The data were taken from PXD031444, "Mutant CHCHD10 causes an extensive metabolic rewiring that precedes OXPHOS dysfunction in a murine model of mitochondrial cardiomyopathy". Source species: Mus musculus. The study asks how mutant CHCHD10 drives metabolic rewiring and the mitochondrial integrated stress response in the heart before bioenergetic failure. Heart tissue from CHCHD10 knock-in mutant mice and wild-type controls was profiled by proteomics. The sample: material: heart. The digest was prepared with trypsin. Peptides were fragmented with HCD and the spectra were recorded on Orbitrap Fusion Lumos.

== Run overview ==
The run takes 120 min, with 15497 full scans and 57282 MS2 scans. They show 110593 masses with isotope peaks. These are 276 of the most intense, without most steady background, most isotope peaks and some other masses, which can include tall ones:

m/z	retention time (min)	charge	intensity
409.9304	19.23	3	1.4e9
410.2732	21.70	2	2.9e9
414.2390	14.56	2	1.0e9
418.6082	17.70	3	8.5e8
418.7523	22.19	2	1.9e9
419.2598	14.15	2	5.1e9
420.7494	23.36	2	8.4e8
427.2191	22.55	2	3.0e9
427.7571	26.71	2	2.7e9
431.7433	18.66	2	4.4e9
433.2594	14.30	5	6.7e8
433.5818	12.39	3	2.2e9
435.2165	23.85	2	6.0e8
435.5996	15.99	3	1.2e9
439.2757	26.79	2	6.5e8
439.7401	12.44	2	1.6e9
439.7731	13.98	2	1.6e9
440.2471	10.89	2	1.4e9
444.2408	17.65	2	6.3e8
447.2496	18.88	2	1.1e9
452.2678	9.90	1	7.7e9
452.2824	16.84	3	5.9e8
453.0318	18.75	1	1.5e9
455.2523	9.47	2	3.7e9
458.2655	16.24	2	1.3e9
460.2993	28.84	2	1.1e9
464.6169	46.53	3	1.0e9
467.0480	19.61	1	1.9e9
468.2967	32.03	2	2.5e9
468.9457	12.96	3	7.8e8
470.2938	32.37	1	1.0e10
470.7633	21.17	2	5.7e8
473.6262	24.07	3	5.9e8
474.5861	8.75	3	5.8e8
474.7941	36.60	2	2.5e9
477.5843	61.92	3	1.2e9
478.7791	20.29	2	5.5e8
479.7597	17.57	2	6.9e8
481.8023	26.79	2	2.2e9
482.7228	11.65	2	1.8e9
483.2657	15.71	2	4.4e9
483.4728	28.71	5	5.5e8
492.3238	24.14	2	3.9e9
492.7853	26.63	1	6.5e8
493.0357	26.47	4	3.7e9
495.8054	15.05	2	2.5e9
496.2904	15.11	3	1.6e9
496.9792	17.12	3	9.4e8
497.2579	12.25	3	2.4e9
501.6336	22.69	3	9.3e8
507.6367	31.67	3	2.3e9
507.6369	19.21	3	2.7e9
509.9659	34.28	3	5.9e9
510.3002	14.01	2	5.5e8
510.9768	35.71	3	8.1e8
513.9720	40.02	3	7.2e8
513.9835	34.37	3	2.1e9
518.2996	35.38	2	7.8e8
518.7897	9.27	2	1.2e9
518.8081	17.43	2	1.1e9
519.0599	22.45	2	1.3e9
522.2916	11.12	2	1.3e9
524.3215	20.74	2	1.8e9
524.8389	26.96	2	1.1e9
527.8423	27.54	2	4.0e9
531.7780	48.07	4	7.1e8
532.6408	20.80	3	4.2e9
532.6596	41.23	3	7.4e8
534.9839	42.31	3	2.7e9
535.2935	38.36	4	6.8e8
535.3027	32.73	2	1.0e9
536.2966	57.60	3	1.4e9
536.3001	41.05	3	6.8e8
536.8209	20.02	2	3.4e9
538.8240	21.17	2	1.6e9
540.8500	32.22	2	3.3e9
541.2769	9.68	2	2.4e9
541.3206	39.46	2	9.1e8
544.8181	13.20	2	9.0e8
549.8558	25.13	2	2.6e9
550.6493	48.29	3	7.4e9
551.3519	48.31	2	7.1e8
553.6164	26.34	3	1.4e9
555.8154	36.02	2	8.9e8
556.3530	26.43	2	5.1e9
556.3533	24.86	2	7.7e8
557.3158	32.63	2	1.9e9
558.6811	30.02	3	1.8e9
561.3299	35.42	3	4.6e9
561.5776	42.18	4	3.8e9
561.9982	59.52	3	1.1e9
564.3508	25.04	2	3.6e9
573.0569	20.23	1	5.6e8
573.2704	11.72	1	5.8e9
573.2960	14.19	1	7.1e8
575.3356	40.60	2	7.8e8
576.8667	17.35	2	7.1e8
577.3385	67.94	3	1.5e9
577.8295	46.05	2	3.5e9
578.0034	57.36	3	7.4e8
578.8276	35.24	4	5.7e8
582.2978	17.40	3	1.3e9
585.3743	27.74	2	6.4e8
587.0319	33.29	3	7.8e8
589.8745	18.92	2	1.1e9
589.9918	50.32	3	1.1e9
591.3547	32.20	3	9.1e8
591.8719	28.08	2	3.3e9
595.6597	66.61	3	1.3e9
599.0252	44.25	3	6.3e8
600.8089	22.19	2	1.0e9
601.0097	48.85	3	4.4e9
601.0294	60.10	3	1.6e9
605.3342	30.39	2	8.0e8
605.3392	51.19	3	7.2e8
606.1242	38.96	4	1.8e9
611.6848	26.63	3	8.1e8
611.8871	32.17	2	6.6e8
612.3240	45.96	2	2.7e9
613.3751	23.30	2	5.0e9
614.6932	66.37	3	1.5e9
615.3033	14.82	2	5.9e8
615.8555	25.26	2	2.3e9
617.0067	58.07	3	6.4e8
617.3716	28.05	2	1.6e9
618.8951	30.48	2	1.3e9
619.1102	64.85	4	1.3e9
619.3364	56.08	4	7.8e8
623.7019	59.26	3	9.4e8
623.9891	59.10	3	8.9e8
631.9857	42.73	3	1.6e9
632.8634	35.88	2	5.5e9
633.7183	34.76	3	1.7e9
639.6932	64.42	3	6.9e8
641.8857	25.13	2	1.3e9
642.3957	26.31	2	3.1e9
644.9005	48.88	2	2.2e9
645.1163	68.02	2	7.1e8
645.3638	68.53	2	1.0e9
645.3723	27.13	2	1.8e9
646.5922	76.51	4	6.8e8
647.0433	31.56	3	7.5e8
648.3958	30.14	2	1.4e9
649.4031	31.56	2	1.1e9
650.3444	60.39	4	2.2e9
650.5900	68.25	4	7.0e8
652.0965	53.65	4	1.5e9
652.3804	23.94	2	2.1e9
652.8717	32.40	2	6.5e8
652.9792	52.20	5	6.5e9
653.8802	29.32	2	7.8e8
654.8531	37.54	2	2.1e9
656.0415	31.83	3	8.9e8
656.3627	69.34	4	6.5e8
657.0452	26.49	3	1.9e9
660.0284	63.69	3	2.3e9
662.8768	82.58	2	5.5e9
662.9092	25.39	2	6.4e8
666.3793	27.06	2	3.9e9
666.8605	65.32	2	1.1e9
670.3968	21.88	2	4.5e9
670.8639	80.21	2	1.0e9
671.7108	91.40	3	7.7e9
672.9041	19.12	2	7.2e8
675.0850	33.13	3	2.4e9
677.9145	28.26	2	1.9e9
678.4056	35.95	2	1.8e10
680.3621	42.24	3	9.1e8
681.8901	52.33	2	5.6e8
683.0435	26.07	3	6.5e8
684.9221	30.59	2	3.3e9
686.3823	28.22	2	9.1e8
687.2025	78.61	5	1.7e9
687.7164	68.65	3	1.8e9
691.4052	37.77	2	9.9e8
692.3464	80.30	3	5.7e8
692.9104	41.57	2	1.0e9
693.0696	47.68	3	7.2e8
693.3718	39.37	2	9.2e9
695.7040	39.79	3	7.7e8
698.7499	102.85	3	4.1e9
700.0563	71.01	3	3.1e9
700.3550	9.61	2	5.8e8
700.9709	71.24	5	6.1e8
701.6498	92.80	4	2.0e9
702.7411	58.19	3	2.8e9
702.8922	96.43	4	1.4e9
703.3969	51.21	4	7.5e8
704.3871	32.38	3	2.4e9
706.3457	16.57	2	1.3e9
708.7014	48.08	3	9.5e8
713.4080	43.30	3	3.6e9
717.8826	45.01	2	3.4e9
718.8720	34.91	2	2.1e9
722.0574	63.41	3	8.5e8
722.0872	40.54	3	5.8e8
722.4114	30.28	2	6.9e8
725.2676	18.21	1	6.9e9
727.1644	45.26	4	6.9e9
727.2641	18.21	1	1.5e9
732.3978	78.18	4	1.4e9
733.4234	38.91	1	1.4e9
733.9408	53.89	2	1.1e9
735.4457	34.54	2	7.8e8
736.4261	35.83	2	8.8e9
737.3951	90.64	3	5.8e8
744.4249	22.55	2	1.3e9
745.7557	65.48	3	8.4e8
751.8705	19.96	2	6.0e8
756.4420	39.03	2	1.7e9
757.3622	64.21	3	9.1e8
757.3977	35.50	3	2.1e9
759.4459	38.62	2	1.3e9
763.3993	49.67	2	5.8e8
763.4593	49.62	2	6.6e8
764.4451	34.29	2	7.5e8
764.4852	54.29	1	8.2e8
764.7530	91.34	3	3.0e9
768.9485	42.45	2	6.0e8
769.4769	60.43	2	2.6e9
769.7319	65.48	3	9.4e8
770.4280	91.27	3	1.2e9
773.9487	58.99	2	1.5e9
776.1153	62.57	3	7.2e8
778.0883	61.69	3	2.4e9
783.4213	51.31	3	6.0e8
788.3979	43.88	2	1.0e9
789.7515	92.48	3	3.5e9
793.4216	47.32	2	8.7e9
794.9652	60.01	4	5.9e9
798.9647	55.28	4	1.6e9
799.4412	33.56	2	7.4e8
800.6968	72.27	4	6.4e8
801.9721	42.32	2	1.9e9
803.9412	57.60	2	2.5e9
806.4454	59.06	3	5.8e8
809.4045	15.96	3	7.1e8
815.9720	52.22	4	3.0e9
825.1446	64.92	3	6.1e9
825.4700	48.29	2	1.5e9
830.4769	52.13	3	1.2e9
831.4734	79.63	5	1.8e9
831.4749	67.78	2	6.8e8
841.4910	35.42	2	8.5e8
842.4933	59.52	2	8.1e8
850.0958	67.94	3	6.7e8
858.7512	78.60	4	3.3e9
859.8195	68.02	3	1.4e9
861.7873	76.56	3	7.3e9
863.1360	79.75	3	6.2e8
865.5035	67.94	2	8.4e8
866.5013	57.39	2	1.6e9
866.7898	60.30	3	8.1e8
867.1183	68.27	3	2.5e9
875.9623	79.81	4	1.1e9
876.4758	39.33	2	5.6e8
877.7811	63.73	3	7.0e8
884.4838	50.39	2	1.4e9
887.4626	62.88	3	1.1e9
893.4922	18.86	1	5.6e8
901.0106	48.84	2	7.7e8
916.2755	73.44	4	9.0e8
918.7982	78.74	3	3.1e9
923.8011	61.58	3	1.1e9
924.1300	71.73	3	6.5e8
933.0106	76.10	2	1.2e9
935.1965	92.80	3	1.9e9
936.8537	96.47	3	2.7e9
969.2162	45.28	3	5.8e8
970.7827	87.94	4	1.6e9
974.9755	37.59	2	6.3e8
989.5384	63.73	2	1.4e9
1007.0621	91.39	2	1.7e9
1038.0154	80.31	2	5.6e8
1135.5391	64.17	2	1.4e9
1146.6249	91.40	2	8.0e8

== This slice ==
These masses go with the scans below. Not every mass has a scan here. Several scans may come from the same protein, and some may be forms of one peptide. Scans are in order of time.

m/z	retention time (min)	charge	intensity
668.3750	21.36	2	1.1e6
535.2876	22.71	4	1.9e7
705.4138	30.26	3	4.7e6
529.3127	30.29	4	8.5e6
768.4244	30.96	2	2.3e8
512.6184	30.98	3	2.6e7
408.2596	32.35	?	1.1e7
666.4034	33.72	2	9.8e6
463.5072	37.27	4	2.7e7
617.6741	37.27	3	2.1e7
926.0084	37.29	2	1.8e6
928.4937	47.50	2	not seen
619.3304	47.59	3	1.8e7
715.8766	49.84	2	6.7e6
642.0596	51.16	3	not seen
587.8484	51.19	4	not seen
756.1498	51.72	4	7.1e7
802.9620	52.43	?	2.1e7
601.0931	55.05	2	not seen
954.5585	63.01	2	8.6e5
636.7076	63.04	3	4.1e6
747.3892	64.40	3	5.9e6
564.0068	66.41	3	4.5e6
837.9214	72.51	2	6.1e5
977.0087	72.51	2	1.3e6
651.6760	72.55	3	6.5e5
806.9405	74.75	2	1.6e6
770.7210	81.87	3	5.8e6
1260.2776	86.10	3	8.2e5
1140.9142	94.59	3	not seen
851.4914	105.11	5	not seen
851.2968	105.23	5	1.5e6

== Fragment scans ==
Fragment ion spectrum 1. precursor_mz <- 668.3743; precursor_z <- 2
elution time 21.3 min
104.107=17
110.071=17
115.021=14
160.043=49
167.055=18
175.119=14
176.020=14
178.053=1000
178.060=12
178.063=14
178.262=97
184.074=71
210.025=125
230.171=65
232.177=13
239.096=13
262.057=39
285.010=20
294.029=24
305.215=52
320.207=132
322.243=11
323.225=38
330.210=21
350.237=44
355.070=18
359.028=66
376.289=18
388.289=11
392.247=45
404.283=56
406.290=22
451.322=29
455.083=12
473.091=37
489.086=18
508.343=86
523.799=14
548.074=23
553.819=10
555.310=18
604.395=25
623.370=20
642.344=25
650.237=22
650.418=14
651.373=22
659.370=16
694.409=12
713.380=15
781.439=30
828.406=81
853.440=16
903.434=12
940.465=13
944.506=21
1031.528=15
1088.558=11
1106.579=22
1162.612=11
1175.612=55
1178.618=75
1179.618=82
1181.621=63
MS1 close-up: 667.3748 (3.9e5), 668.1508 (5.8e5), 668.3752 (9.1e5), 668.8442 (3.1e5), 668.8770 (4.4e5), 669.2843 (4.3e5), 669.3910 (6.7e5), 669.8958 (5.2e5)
Annotation: 305.215 intact tag, 392.247 b1, 451.322 y1, 508.343 y2, 555.310 b2, 623.370 y3, 642.344 b3, 659.370 p-18^2, 694.409 y4, 713.380 b4, 781.439 y5, 828.406 b5, 944.506 y6
Hits:
  (tmtpro)-SYSADGK(tmtpro): 0.90
Source protein: TGF-beta-activated kinase 1 and MAP3K7-binding protein 1 (Tab1, Q8CF89)

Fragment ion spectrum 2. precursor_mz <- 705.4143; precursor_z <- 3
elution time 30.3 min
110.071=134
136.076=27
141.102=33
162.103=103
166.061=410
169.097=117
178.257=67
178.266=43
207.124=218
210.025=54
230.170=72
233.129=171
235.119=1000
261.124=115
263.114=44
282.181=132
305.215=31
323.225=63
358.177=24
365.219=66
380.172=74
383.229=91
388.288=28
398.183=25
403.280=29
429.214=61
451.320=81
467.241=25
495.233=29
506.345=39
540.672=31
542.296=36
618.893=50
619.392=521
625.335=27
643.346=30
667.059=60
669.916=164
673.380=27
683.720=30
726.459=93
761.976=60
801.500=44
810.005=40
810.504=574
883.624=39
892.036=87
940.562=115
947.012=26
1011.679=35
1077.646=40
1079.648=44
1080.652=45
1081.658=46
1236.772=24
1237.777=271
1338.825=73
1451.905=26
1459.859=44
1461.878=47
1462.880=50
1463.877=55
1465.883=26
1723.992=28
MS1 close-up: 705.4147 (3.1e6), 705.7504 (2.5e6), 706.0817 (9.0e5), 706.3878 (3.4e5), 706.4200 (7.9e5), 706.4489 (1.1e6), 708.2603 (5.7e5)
Annotation: 110.071 Imm-H, 136.076 Imm-Y, 141.102 internal-PA-28, 169.097 internal-PA, 207.124 a2, 233.129 internal-PY-28, 235.119 b2, 261.124 internal-PY, 282.181 internal-PAL, 305.215 intact tag, 358.177 internal-PYP, 383.229 internal-PALT, 398.183 internal-HPY, 429.214 internal-PYPA, 451.320 y1, 467.241 a4, 495.233 b4, 506.345 y3^2, 542.296 internal-PYPAL, 619.392 y5^2, 643.346 internal-PYPALT, 669.916 y6^2, 726.459 y7^2, 761.976 y8^2, 801.500 y9-18^2, 810.504 y9^2, 883.624 y2, 892.036 y10^2, 940.562 y11^2, 1011.679 y3, 1237.777 y5, 1338.825 y6, 1451.905 y7
Hits:
  PHPYPALTPEQK(tmtpro)K(tmtpro): 0.99
Source protein: Fructose-bisphosphate aldolase A (Aldoa, P05064)

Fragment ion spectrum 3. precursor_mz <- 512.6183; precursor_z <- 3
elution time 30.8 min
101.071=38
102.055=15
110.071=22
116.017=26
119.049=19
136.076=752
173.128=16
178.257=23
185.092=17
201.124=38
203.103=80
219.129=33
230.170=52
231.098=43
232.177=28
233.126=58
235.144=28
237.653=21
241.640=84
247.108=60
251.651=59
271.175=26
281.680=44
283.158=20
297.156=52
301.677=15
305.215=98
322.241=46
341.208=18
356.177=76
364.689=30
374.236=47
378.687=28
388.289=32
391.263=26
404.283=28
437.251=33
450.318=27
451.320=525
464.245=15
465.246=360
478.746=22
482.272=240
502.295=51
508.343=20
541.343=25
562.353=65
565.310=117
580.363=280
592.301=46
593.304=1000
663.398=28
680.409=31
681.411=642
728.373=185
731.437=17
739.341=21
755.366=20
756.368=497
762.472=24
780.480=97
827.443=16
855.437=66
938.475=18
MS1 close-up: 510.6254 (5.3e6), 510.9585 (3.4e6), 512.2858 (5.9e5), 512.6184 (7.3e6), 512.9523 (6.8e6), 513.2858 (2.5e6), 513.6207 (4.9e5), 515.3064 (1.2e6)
Annotation: 101.071 Imm-Q, 102.055 Imm-E, 136.076 Imm-Y, 173.128 internal-VT-28, 201.124 internal-VT, 203.103 internal-TE-28, 231.098 internal-TE, 281.680 y2-18^2, 305.215 intact tag, 341.208 y3^2, 437.251 a1, 451.320 y1, 465.246 b1, 562.353 y2-18, 565.310 a2, 580.363 y2, 593.304 b2, 663.398 y3-18, 681.411 y3, 728.373 a3, 739.341 b3-17, 756.368 b3, 762.472 y4-18, 780.480 y4, 827.443 a4, 855.437 b4, 938.475 b5-18
Hits:
  (tmtpro)-C(cam)QYVTEK(tmtpro): 0.99
Source protein: Fructose-bisphosphate aldolase A (Aldoa, P05064) (or a close relative)

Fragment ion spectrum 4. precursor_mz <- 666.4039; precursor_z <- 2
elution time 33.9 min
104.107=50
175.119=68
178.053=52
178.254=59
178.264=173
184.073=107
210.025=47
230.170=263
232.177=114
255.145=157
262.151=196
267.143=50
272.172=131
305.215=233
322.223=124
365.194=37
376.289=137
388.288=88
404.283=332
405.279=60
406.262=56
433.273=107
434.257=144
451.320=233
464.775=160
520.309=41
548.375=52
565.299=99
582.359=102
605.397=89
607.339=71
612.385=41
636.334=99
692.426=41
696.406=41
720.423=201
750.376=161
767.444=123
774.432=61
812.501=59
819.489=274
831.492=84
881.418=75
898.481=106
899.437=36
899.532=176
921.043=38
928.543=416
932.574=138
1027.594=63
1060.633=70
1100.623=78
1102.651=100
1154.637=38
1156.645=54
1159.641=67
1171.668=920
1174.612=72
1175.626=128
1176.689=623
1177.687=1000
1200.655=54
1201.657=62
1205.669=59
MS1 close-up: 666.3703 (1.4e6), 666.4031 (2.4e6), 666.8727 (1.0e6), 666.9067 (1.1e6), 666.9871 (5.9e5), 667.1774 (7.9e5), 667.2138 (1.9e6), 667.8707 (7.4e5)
Annotation: 175.119 y1, 255.145 y2-17, 272.172 y2, 305.215 intact tag, 405.279 a1, 433.273 b1, 520.309 b2, 607.339 b3, 612.385 y5, 692.426 a4, 720.423 b4, 812.501 y7, 819.489 b5, 899.532 y8, 932.574 b6, 1060.633 b7
Hits:
  (tmtpro)-QSSIVIQPR: 0.99
Source protein: Myotilin (Myot, Q9JIF9)

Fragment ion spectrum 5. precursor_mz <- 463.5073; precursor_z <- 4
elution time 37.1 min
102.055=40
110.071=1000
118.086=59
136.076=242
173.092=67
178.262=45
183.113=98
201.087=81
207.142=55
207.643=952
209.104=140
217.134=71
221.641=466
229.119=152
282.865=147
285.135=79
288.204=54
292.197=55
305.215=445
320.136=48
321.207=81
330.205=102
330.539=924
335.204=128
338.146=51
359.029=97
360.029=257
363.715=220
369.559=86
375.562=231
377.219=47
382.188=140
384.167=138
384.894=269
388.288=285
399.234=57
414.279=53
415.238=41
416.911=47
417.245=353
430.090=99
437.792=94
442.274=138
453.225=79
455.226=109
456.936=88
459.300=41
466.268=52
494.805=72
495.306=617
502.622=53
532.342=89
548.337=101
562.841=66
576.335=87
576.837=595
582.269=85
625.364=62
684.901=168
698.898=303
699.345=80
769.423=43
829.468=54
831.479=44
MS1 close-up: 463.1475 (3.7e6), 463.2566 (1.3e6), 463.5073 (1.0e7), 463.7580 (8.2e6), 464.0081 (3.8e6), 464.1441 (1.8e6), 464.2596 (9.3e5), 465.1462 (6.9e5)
Annotation: 102.055 Imm-E, 110.071 Imm-H, 118.086 y1, 136.076 Imm-Y, 173.092 internal-AE-28, 201.087 internal-AE, 209.104 internal-HA, 221.641 b1^2, 229.119 y2-18, 285.135 internal-FH, 292.197 b2^3, 305.215 intact tag, 320.136 internal-HAE-18, 330.539 b3^3, 338.146 internal-HAE, 382.188 internal-PFH, 384.894 b4^3, 414.279 a1, 417.245 b5^3, 437.792 b2^2, 442.274 b1, 453.225 internal-PFHA, 455.226 y4, 466.268 b6^3, 495.306 b3^2, 548.337 internal-K(tmtpro)D, 576.837 b4^2, 582.269 internal-PFHAE, 625.364 b5^2, 698.898 b6^2, 699.345 y6
Hits:
  (tmtpro)-HK(tmtpro)DYPFHAEV: 0.99
Source protein: Aldo-keto reductase family 1 member B1 (Akr1b1, P45376)

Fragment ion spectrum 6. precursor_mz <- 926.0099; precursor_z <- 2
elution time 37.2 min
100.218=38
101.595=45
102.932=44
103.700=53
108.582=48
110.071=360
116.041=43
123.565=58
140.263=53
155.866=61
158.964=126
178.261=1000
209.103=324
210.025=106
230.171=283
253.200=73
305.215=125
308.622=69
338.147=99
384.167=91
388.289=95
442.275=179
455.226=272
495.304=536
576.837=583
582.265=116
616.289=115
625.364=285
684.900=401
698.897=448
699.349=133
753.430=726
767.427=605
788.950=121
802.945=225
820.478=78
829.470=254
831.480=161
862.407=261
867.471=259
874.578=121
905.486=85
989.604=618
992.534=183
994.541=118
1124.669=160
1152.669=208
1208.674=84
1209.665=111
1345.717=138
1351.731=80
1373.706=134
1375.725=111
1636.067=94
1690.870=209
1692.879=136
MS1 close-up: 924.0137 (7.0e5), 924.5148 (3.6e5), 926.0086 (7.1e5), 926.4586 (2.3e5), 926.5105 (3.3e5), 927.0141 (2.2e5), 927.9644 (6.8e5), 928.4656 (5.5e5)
Same neutral mass as scan 5, at another charge and at about the same time. Shared peaks include scan 5's b1, b5^2, b6^2, y4 and y6.
Annotation: 110.071 Imm-H, 305.215 intact tag, 338.147 internal-HAE, 442.275 b1, 455.226 y4, 582.265 internal-PFHAE, 625.364 b5^2, 698.897 b6^2, 699.349 y6, 767.427 b7^2, 802.945 b8^2, 862.407 y7, 867.471 b9^2, 874.578 b2, 989.604 b3, 1124.669 a4, 1152.669 b4
Hits:
  (tmtpro)-HK(tmtpro)DYPFHAEV: 0.99
Source protein: Aldo-keto reductase family 1 member B1 (Akr1b1, P45376)

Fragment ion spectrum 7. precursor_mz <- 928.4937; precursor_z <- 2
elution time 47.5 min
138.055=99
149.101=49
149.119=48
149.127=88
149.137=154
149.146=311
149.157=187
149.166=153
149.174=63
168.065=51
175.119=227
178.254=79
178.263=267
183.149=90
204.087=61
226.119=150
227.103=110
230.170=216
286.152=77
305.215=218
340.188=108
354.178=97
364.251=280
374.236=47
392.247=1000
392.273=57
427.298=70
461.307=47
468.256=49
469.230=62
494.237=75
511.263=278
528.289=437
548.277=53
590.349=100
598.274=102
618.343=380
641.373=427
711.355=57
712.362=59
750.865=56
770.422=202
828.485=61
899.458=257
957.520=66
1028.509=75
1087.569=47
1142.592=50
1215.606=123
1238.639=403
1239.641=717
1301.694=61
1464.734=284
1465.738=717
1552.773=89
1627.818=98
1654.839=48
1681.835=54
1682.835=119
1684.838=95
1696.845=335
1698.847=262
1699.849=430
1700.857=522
Annotation: 175.119 y1, 226.119 internal-PQ, 227.103 internal-PE, 286.152 y2-17, 305.215 intact tag, 340.188 internal-EPL, 354.178 internal-PQQ, 364.251 a1, 392.247 b1, 461.307 a2, 469.230 internal-EPLE, 511.263 y4-17, 528.289 y4, 590.349 a3, 598.274 internal-PLEEE, 618.343 b3, 641.373 y5, 711.355 internal-PLEEEL, 770.422 y6, 828.485 b5, 899.458 y7, 957.520 b6, 1028.509 y8, 1215.606 b8, 1238.639 y10, 1464.734 y12
Hits:
  (tmtpro)-SPEPLEEELPQQR: 0.99
Source protein: Large ribosomal subunit protein uL23m (Mrpl23, O35972)

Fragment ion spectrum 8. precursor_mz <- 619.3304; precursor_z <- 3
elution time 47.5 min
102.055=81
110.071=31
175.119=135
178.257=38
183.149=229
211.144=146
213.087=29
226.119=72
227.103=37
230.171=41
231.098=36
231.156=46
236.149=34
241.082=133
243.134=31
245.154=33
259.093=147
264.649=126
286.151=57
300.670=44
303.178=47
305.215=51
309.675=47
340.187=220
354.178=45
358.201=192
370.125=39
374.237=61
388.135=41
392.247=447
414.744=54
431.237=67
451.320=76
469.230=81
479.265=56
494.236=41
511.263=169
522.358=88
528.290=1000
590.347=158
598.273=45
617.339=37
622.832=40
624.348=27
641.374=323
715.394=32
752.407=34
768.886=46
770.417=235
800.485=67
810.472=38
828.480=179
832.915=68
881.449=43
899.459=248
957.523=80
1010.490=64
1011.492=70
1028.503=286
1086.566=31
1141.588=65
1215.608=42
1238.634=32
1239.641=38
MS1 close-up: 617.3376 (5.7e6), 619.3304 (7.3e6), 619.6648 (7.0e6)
The same neutral mass as scan 7, in a different charge state and at about the same time. The peaks in common include scan 7's b8, y1, y4, y5, y6, y7, y8 and y10.
Annotation: 102.055 Imm-E, 175.119 y1, 183.149 internal-PL-28, 211.144 internal-PL, 226.119 internal-PQ, 227.103 internal-PE, 231.098 internal-EE-28, 241.082 internal-EE-18, 243.134 internal-LE, 259.093 internal-EE, 264.649 y4^2, 286.151 y2-17, 303.178 y2, 305.215 intact tag, 340.187 internal-EPL, 354.178 internal-PQQ, 370.125 internal-EEE-18, 388.135 internal-EEE, 392.247 b1, 431.237 y3, 469.230 internal-EPLE, 511.263 y4-17, 528.290 y4, 590.347 a3, 598.273 internal-PLEEE, 624.348 y5-17, 641.374 y5, 715.394 b4, 752.407 y6-18, 770.417 y6, 800.485 a5, 810.472 b5-18, 828.480 b5, 881.449 y7-18, 899.459 y7, 957.523 b6, 1010.490 y8-18, 1011.492 y8-18 isotope, 1028.503 y8, 1086.566 b7, 1141.588 y9, 1215.608 b8, 1238.634 y10, 1239.641 y10 isotope
Hits:
  (tmtpro)-SPEPLEEELPQQR: 0.99
Source protein: Large ribosomal subunit protein uL23m (Mrpl23, O35972)

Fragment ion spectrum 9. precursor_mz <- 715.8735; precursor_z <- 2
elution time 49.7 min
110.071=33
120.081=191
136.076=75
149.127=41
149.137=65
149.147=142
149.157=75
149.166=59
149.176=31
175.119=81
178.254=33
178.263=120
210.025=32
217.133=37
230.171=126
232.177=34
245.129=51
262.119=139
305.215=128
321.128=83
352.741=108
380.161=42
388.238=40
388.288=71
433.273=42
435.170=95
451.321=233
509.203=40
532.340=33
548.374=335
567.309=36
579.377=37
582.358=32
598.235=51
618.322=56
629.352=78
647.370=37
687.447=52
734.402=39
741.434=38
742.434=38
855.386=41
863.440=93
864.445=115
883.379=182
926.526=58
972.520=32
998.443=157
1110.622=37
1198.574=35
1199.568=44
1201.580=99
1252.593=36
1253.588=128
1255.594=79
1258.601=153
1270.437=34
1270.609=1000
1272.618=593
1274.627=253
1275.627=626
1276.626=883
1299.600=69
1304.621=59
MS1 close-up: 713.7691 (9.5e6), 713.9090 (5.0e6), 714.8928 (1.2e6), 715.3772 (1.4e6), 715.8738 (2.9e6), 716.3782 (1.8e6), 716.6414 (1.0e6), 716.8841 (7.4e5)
Annotation: 120.081 Imm-F, 136.076 Imm-Y, 305.215 intact tag, 321.128 b2, 435.170 b3, 451.321 y1, 548.374 y2, 598.235 b4, 629.352 y7^2, 687.447 y3-17, 855.386 a6, 883.379 b6, 1110.622 y6
Hits:
  (ac)-MFNYERPK(tmtpro): 0.99
Source protein: Myotilin (Myot, Q9JIF9)

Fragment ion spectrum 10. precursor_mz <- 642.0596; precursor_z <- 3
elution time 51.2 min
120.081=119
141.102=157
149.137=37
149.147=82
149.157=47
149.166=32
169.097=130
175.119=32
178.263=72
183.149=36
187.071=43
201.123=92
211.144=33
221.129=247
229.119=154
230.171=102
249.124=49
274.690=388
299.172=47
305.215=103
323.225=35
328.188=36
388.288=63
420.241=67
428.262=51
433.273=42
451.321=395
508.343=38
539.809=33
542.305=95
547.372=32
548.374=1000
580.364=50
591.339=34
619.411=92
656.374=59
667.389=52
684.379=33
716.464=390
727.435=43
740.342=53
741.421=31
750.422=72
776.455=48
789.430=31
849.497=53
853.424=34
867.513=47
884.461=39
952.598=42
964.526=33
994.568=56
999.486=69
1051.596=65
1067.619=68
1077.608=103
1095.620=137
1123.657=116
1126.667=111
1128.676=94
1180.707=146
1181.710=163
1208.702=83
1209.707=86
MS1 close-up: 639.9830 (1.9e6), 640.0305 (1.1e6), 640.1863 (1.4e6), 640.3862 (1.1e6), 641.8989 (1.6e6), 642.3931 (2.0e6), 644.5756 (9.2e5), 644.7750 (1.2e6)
Annotation: 141.102 internal-PA-28, 169.097 internal-PA, 183.149 internal-PI-28, 201.123 a2, 211.144 internal-PI, 229.119 b2, 274.690 y2^2, 305.215 intact tag, 328.188 b3, 428.262 internal-VTAR, 451.321 y1, 548.374 y2, 619.411 y3, 656.374 b6, 716.464 y4, 994.568 b9, 1067.619 a10, 1077.608 b10-18, 1095.620 b10, 1180.707 a11, 1181.710 a11 isotope, 1208.702 b11, 1209.707 b11 isotope
Hits:
  LDVTARPIQTLPAPK(tmtpro): 0.99
Source protein: Myotilin (Myot, Q9JIF9)

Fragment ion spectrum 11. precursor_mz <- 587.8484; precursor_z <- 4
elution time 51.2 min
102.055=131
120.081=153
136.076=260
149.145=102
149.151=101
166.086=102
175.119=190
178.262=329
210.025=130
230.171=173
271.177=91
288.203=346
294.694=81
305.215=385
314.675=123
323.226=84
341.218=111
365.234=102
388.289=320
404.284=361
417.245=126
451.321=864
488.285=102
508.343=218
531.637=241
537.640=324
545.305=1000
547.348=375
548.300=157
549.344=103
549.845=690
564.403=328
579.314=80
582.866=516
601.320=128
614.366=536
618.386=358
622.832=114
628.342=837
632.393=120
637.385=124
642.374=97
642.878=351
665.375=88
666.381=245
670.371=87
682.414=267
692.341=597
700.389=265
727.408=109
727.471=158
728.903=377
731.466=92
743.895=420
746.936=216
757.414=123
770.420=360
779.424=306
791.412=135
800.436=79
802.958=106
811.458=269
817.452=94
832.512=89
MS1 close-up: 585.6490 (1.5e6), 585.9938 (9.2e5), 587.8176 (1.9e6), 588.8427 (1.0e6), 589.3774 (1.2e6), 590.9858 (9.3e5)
Annotation: 102.055 Imm-E, 136.076 Imm-Y, 305.215 intact tag, 451.321 y1, 547.348 b4^2, 548.300 b2, 564.403 y2, 582.866 b5^2, 618.386 b6^2, 628.342 y8^2, 682.414 b7^2, 727.471 y3, 746.936 b8^2, 811.458 b9^2
Hits:
  (tmtpro)-ENLK(tmtpro)AAQEEYIK(tmtpro): 0.99
Source protein: Fructose-bisphosphate aldolase A (Aldoa, P05064)

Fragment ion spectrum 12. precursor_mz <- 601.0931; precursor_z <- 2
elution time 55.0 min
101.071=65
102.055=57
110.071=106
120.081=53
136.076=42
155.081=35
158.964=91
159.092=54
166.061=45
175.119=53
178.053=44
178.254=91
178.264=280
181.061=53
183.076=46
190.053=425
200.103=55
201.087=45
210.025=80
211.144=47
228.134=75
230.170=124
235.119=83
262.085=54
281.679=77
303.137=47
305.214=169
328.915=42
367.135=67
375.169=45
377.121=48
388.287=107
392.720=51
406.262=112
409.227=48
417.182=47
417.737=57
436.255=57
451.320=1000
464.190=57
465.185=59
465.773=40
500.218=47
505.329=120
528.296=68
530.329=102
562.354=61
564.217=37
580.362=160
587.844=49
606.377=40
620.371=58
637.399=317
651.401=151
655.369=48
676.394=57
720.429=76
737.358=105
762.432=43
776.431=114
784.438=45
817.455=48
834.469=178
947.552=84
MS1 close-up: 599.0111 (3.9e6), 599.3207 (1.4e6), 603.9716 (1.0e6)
Annotation: none
Hits: unknown

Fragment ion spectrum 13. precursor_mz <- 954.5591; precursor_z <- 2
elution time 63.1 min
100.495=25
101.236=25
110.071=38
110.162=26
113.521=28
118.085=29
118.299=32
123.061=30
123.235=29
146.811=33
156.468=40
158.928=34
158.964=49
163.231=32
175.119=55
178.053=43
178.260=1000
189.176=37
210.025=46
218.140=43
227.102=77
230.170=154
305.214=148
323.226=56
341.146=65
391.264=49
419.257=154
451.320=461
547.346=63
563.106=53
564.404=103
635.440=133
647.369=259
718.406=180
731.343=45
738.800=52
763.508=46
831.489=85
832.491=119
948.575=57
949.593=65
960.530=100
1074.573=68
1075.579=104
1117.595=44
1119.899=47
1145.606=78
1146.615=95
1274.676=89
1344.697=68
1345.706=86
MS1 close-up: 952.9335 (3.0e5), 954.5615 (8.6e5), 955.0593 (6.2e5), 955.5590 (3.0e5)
Annotation: 305.214 intact tag, 391.264 a1, 419.257 b1, 451.320 y1, 564.404 y2, 635.440 y3, 647.369 b3, 718.406 b4, 831.489 b5, 948.575 y6, 960.530 b6, 1074.573 b7, 1145.606 b8, 1146.615 b8 isotope, 1344.697 b10, 1345.706 b10 isotope
Hits:
  (tmtpro)-NLDALENAQAIK(tmtpro): 0.99
Source protein: NLR family member X1 (Nlrx1, Q3TL44)

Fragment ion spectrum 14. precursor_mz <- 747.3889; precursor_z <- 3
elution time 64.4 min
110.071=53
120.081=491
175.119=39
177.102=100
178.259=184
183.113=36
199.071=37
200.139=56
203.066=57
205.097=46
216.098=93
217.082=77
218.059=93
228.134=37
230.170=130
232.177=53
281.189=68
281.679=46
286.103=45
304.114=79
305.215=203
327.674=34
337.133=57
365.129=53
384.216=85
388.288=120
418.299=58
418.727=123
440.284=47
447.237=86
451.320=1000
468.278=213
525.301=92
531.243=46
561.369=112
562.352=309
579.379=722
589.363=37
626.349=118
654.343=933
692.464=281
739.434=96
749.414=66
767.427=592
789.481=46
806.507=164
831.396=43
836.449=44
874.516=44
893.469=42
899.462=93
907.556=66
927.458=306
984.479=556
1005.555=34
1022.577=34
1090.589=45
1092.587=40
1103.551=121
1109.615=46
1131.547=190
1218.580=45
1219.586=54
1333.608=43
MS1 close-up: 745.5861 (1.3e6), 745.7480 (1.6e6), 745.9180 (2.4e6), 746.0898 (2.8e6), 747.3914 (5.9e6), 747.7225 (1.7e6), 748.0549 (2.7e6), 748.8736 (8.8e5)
Annotation: 120.081 Imm-F, 177.102 internal-GF-28, 199.071 internal-DT-18, 200.139 internal-NL-28, 203.066 internal-SD, 205.097 internal-GF, 216.098 internal-TN, 217.082 internal-DT, 218.059 internal-C(cam)G, 228.134 internal-NL, 281.679 y2-17^2, 286.103 internal-SDT-18, 304.114 internal-SDT, 305.215 intact tag, 365.129 internal-C(cam)GF, 440.284 a1, 451.320 y1, 468.278 b1, 525.301 b2, 561.369 y2-18, 562.352 y2-17, 579.379 y2, 626.349 a3, 654.343 b3, 692.464 y3, 739.434 a4, 749.414 b4-18, 767.427 b4, 789.481 y4-17, 806.507 y4, 899.462 a5, 907.556 y5, 927.458 b5, 984.479 b6, 1005.555 y6-17, 1022.577 y6, 1092.587 y7-17, 1103.551 a7, 1109.615 y7, 1131.547 b7, 1218.580 b8, 1219.586 b8 isotope, 1333.608 b9
Hits:
  (tmtpro)-YGEIC(cam)GFSDTNLQK(tmtpro): 0.99
Source protein: NLR family member X1 (Nlrx1, Q3TL44)

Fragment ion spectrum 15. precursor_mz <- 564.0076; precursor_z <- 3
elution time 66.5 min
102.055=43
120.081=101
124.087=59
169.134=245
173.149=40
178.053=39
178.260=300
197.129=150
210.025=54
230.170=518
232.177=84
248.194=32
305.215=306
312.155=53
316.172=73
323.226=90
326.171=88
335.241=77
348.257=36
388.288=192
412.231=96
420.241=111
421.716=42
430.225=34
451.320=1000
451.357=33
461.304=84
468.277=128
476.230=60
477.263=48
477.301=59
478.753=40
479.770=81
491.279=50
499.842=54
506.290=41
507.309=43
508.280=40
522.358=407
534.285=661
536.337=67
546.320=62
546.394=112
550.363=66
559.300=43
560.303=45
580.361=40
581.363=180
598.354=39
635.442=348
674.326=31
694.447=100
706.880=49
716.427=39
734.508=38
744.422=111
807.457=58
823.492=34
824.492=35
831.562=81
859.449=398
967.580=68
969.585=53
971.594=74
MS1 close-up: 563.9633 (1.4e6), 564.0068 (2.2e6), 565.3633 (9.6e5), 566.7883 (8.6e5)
Annotation: 169.134 internal-PV-28, 197.129 internal-PV, 305.215 intact tag, 312.155 internal-DPV, 326.171 internal-PLD, 420.241 b1, 451.320 y1, 506.290 a2, 522.358 y2, 534.285 b2, 635.442 y3, 716.427 a4, 734.508 y4, 744.422 b4, 831.562 y5, 859.449 b5
Hits:
  (tmtpro)-DNPLDPVLAK(tmtpro): 0.99
Source protein: Leucine-rich repeat-containing protein 59 (Lrrc59, Q922Q8)

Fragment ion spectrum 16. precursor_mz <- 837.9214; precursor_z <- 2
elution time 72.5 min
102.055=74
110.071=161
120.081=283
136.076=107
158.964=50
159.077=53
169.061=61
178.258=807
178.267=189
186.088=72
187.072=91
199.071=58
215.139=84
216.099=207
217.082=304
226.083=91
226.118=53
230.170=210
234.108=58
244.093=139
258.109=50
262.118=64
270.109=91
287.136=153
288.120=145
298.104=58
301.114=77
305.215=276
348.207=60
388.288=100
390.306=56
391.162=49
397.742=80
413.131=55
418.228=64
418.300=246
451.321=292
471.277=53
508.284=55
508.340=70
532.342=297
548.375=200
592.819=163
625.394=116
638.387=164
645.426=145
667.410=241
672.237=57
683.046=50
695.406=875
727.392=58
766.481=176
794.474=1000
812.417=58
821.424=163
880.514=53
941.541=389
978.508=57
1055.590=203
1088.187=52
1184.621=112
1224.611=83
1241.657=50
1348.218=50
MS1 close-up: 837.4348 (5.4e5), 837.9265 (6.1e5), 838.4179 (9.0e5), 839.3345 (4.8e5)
Annotation: 102.055 y1-18, 120.081 Imm-F, 136.076 Imm-Y, 159.077 internal-EG-28, 169.061 internal-EG-18, 186.088 internal-AN, 187.072 internal-EG, 216.099 y2-18, 217.082 y2-17, 226.083 internal-NE-18, 234.108 y2, 244.093 internal-NE, 258.109 internal-GEA, 262.118 internal-FN, 287.136 y3-18, 288.120 y3-17, 301.114 internal-NEG, 305.215 intact tag, 390.306 a1, 391.162 internal-FNE, 418.300 b1, 532.342 b2, 667.410 a3, 695.406 b3, 766.481 a4, 794.474 b4, 941.541 b5, 1055.590 b6, 1184.621 b7, 1224.611 b8-17, 1241.657 b8
Hits:
  (tmtpro)-LNYVFNEGEANT: 0.99
Source protein: PI-PLC X domain-containing protein 3 (Plcxd3, Q8BLJ3)

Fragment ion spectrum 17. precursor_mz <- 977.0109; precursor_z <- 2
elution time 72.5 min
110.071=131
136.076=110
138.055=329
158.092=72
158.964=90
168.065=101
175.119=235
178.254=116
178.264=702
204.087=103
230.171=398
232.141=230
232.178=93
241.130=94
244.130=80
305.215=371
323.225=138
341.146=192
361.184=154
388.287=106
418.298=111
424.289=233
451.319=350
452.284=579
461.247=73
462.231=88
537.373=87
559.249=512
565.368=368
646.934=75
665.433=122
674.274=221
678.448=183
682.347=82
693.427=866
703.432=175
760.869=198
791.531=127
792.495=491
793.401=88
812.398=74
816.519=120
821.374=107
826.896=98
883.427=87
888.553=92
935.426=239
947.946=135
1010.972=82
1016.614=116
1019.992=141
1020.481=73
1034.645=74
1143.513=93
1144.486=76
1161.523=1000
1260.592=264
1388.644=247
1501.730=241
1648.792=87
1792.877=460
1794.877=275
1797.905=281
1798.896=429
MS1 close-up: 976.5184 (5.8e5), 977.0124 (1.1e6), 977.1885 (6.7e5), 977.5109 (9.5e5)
Annotation: 158.092 y1-17, 175.119 y1, 232.141 y2, 305.215 intact tag, 341.146 internal-PEN, 361.184 y3, 424.289 a1, 452.284 b1, 537.373 a2, 565.368 b2, 665.433 a3, 693.427 b3, 792.495 b4, 935.426 y8, 1143.513 y10-18, 1144.486 y10-17, 1161.523 y10, 1260.592 y11, 1388.644 y12, 1501.730 y13
Hits:
  (tmtpro)-FIQVPENMSIEEGR: 0.99
Source protein: Myotilin (Myot, Q9JIF9)

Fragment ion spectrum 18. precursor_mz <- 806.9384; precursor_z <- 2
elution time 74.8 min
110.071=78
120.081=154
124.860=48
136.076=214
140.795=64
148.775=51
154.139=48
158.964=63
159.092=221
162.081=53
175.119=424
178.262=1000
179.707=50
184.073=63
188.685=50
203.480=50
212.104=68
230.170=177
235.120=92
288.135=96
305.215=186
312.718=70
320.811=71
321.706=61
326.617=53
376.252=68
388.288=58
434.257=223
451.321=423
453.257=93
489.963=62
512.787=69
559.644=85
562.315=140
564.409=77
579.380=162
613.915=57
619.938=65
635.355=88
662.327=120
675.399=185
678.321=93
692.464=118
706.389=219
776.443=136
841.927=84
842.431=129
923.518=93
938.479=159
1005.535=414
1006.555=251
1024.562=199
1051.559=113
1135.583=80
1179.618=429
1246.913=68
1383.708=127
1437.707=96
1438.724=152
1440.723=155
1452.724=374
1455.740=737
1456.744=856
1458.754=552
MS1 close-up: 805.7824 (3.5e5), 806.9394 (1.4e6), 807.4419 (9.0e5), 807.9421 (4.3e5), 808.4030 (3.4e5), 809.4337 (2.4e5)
Annotation: 120.081 Imm-F, 159.092 Imm-W, 175.119 y1, 305.215 intact tag, 434.257 b1, 562.315 b3, 675.399 b4, 776.443 b5, 923.518 b6, 938.479 y7, 1006.555 b7-18, 1024.562 b7, 1051.559 y8, 1179.618 y10
Hits:
  (tmtpro)-EGAITFTWVER: 0.99
Source protein: Signal transducer and activator of transcription 1 (Stat1, P42225)

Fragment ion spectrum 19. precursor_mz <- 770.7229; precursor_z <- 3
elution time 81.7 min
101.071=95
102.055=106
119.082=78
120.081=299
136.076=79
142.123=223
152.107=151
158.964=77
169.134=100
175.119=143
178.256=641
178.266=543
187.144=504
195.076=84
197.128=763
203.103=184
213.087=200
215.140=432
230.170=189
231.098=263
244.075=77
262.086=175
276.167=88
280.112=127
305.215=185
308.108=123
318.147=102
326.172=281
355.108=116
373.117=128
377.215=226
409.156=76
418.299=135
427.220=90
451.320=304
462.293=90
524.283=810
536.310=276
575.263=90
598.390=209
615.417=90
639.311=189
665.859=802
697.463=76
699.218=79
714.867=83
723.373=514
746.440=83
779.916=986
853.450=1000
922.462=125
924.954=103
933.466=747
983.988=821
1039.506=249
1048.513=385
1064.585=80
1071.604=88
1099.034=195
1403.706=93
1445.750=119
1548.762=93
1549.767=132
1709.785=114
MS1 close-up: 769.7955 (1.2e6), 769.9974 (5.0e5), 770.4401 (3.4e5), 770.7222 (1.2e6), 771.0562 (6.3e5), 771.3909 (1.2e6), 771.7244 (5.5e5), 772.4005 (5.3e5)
Annotation: none
Hits: no confident match

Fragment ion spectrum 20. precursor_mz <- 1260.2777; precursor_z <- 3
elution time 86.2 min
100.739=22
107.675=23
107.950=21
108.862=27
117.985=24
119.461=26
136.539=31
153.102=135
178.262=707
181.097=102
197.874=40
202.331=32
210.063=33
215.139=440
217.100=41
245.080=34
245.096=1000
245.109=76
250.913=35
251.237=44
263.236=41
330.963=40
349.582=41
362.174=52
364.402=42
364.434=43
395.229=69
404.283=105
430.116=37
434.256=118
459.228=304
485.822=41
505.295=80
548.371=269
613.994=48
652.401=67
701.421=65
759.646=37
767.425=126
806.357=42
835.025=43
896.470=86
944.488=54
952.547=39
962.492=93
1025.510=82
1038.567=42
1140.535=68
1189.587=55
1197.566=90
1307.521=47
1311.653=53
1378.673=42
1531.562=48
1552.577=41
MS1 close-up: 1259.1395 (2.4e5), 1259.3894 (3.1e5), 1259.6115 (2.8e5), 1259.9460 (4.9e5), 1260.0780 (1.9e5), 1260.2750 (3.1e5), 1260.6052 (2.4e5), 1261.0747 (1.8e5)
Annotation: 434.256 b1, 505.295 b2, 548.371 y2, 701.421 b4, 944.488 b6-18, 962.492 b6, 1038.567 y8
Hits:
  (tmtpro)-EAPVC(cam)TPESMSSEDMLFM(ox)LYTSGSTGTPK(tmtpro) selected as M+1: 0.20
  (tmtpro)-EAPVC(cam)TPESM(ox)SSEDMLFMLYTSGSTGTPK(tmtpro) selected as M+1: 0.20
  (tmtpro)-EAPVC(cam)TPESMSSEDM(ox)LFMLYTSGSTGTPK(tmtpro) selected as M+1: 0.15
The peaks do not settle the modification site.
Source protein: Acetyl-coenzyme A synthetase 2-like, mitochondrial (Acss1, Q99NB1), if the peptide is right

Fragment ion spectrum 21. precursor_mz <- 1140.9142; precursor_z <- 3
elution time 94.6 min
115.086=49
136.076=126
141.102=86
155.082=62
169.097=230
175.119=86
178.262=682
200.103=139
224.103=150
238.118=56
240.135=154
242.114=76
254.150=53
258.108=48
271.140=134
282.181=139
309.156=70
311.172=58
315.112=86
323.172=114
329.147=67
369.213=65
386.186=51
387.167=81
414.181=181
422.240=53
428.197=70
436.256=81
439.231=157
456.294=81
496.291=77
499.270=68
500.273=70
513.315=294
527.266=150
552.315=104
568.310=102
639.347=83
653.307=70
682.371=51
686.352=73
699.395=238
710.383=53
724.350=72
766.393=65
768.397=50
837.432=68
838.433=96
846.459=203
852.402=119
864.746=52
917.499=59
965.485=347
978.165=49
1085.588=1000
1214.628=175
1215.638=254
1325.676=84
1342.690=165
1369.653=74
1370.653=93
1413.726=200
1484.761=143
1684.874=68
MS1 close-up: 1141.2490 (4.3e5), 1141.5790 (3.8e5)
Annotation: 136.076 Imm-Y, 141.102 internal-PA-28, 155.082 internal-PG, 169.097 internal-PA, 175.119 y1, 200.103 internal-AQ, 224.103 internal-PGS-18, 240.135 internal-PAA, 242.114 internal-PGS, 258.108 internal-QE, 271.140 internal-AAQ, 282.181 internal-PAL, 311.172 internal-PAAA, 315.112 internal-PGC(cam), 329.147 internal-AQE, 369.213 internal-PALS, 414.181 internal-PGC(cam)V, 428.197 b4, 439.231 internal-PAAAQ, 456.294 y4, 496.291 y5-17, 499.270 a5, 513.315 y5, 527.266 b5, 568.310 internal-PALSAQ, 682.371 y6-17, 699.395 y6, 766.393 b8, 837.432 b9, 846.459 y7, 917.499 y8, 965.485 b10, 1085.588 y10, 1214.628 y11, 1215.638 y11 isotope, 1325.676 y12-17, 1342.690 y12, 1369.653 b14, 1370.653 b14 isotope, 1413.726 y13, 1484.761 y14
Hits:
  LPGC(cam)VPAAAQPGSYPALSAQAAQEPAAFWGPLAR: 0.99
Source protein: Acetyl-coenzyme A synthetase 2-like, mitochondrial (Acss1, Q99NB1)

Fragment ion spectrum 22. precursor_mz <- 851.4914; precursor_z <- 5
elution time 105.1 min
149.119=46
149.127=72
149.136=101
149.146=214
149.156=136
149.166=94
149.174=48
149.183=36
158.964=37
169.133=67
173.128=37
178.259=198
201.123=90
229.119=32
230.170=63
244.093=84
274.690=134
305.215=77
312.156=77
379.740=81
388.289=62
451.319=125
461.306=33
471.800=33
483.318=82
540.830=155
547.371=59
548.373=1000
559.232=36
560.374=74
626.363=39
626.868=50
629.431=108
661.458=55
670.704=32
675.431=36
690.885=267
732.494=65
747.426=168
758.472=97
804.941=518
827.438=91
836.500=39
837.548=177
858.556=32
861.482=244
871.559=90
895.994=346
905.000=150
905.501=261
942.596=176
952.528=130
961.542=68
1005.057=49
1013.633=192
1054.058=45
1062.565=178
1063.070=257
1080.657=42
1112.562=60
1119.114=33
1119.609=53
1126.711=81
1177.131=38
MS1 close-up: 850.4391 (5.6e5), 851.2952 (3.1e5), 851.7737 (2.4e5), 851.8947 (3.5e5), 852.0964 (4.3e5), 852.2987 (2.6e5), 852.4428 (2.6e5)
Annotation: 173.128 internal-LS-28, 201.123 internal-LS, 229.119 internal-LD, 244.093 internal-NE, 274.690 y2^2, 305.215 intact tag, 451.319 y1, 483.318 b3^2, 540.830 b4^2, 548.373 y2, 626.363 b6^2, 626.868 b6^2 isotope, 629.431 internal-PVK(tmtpro), 661.458 y3, 690.885 b7^2, 732.494 y4, 747.426 b8^2, 758.472 internal-PVK(tmtpro)E, 804.941 b9^2, 837.548 y10^2, 861.482 b10^2, 871.559 internal-PVK(tmtpro)EL, 895.994 b11-18^2, 905.000 b11^2, 905.501 b11^2 isotope, 942.596 y12-18^2, 952.528 b12-18^2, 961.542 b12^2, 1005.057 b13^2, 1054.058 b14-17^2, 1062.565 b14^2, 1063.070 b14^2 isotope, 1080.657 b4, 1119.114 b15^2, 1119.609 b15^2 isotope
Hits:
  (tmtpro)-DK(tmtpro)LDGNELDLSLSDLN(deam)EVPVK(tmtpro)ELAALPK(tmtpro): 0.75
  (tmtpro)-DK(tmtpro)LDGNELDLSLSDLNEVPVK(tmtpro)ELAALPK(tmtpro) selected as M+1: 0.15
A deamidated peptide is hard to tell from a heavier isotope of the unmodified one.
Source protein: Leucine-rich repeat-containing protein 59 (Lrrc59, Q922Q8)

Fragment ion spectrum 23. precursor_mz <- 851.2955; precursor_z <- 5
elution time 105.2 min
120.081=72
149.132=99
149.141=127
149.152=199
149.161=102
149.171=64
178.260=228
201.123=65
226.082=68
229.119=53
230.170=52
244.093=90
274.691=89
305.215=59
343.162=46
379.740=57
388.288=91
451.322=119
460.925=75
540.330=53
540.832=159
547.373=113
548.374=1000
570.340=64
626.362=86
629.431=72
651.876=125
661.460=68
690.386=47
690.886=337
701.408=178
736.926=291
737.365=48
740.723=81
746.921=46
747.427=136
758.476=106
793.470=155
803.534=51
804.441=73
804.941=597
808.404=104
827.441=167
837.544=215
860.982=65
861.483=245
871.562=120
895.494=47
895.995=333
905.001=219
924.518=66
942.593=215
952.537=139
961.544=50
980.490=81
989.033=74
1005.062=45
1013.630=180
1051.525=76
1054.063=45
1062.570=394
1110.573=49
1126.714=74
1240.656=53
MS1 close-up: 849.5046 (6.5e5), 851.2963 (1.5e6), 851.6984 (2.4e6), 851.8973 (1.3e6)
Annotation: 201.123 internal-LS, 226.082 internal-NE-18, 229.119 internal-LD, 244.093 internal-NE, 274.691 y2^2, 305.215 intact tag, 343.162 internal-DLN, 451.322 y1, 540.832 b4^2, 548.374 y2, 626.362 b6^2, 629.431 internal-PVK(tmtpro), 661.460 y3, 690.886 b7^2, 747.427 b8^2, 758.476 internal-PVK(tmtpro)E, 803.534 y5, 804.941 b9^2, 837.544 y10^2, 861.483 b10^2, 871.562 internal-PVK(tmtpro)EL, 895.995 b11-18^2, 905.001 b11^2, 942.593 y12-18^2, 952.537 b12-18^2, 961.544 b12^2, 1005.062 b13^2, 1054.063 b14-17^2, 1062.570 b14^2, 1240.656 b17^2
Hits:
  (tmtpro)-DK(tmtpro)LDGNELDLSLSDLNEVPVK(tmtpro)ELAALPK(tmtpro): 0.99
Source protein: Leucine-rich repeat-containing protein 59 (Lrrc59, Q922Q8)

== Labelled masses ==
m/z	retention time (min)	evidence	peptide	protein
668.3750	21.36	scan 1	(tmtpro)-SYSADGK(tmtpro)	Tab1
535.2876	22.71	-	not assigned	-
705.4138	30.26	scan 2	PHPYPALTPEQK(tmtpro)K(tmtpro)	Aldoa
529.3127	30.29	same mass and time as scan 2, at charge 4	PHPYPALTPEQK(tmtpro)K(tmtpro)	Aldoa
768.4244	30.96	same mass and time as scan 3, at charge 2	(tmtpro)-C(cam)QYVTEK(tmtpro)	Aldoa (or a close relative)
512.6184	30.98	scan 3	(tmtpro)-C(cam)QYVTEK(tmtpro)	Aldoa (or a close relative)
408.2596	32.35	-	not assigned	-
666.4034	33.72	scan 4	(tmtpro)-QSSIVIQPR	Myot
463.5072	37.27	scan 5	(tmtpro)-HK(tmtpro)DYPFHAEV	Akr1b1
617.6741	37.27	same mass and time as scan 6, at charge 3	(tmtpro)-HK(tmtpro)DYPFHAEV	Akr1b1
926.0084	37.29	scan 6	(tmtpro)-HK(tmtpro)DYPFHAEV	Akr1b1
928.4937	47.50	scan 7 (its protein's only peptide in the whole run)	(tmtpro)-SPEPLEEELPQQR	Mrpl23 (rests on one peptide)
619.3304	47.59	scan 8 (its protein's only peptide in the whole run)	(tmtpro)-SPEPLEEELPQQR	Mrpl23 (rests on one peptide)
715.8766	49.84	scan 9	(ac)-MFNYERPK(tmtpro)	Myot
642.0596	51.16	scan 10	LDVTARPIQTLPAPK(tmtpro)	Myot
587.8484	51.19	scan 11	(tmtpro)-ENLK(tmtpro)AAQEEYIK(tmtpro)	Aldoa
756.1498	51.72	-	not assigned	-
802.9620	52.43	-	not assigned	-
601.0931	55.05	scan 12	not assigned	-
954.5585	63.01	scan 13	(tmtpro)-NLDALENAQAIK(tmtpro)	Nlrx1
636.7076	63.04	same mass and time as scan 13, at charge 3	(tmtpro)-NLDALENAQAIK(tmtpro)	Nlrx1
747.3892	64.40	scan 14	(tmtpro)-YGEIC(cam)GFSDTNLQK(tmtpro)	Nlrx1
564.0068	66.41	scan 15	(tmtpro)-DNPLDPVLAK(tmtpro)	Lrrc59
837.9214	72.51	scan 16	(tmtpro)-LNYVFNEGEANT	Plcxd3
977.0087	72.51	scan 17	(tmtpro)-FIQVPENMSIEEGR	Myot
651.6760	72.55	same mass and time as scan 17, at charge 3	(tmtpro)-FIQVPENMSIEEGR	Myot
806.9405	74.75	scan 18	(tmtpro)-EGAITFTWVER	Stat1
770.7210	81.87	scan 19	not assigned	-
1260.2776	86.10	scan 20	(tmtpro)-EAPVC(cam)TPESMSSEDMLFM(ox)LYTSGSTGTPK(tmtpro) selected as M+1 (only a guess)	Acss1, if the peptide is right
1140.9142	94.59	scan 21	LPGC(cam)VPAAAQPGSYPALSAQAAQEPAAFWGPLAR	Acss1
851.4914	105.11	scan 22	(tmtpro)-DK(tmtpro)LDGNELDLSLSDLN(deam)EVPVK(tmtpro)ELAALPK(tmtpro) (uncertain)	Lrrc59
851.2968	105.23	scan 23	(tmtpro)-DK(tmtpro)LDGNELDLSLSDLNEVPVK(tmtpro)ELAALPK(tmtpro)	Lrrc59

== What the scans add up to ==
- Scans 2, 3 and 11: 3 peptides of Fructose-bisphosphate aldolase A (Aldoa, P05064). These scans cover residues 2-14, 202-208 and 319-330 of its 364 residues. 1 of the peptides could also come from a close relative.
- Scans 4, 9, 10 and 17: 4 peptides of Myotilin (Myot, Q9JIF9). These scans cover residues 1-8, 37-45, 250-263 and 436-450 of its 496 residues.
- Scans 13 and 14: 2 peptides of NLR family member X1 (Nlrx1, Q3TL44). These scans cover residues 306-319 and 648-659 of its 975 residues.
- Scans 15, 22 and 23: 2 peptides of Leucine-rich repeat-containing protein 59 (Lrrc59, Q922Q8). These scans cover residues 13-40 and 117-126 of its 307 residues.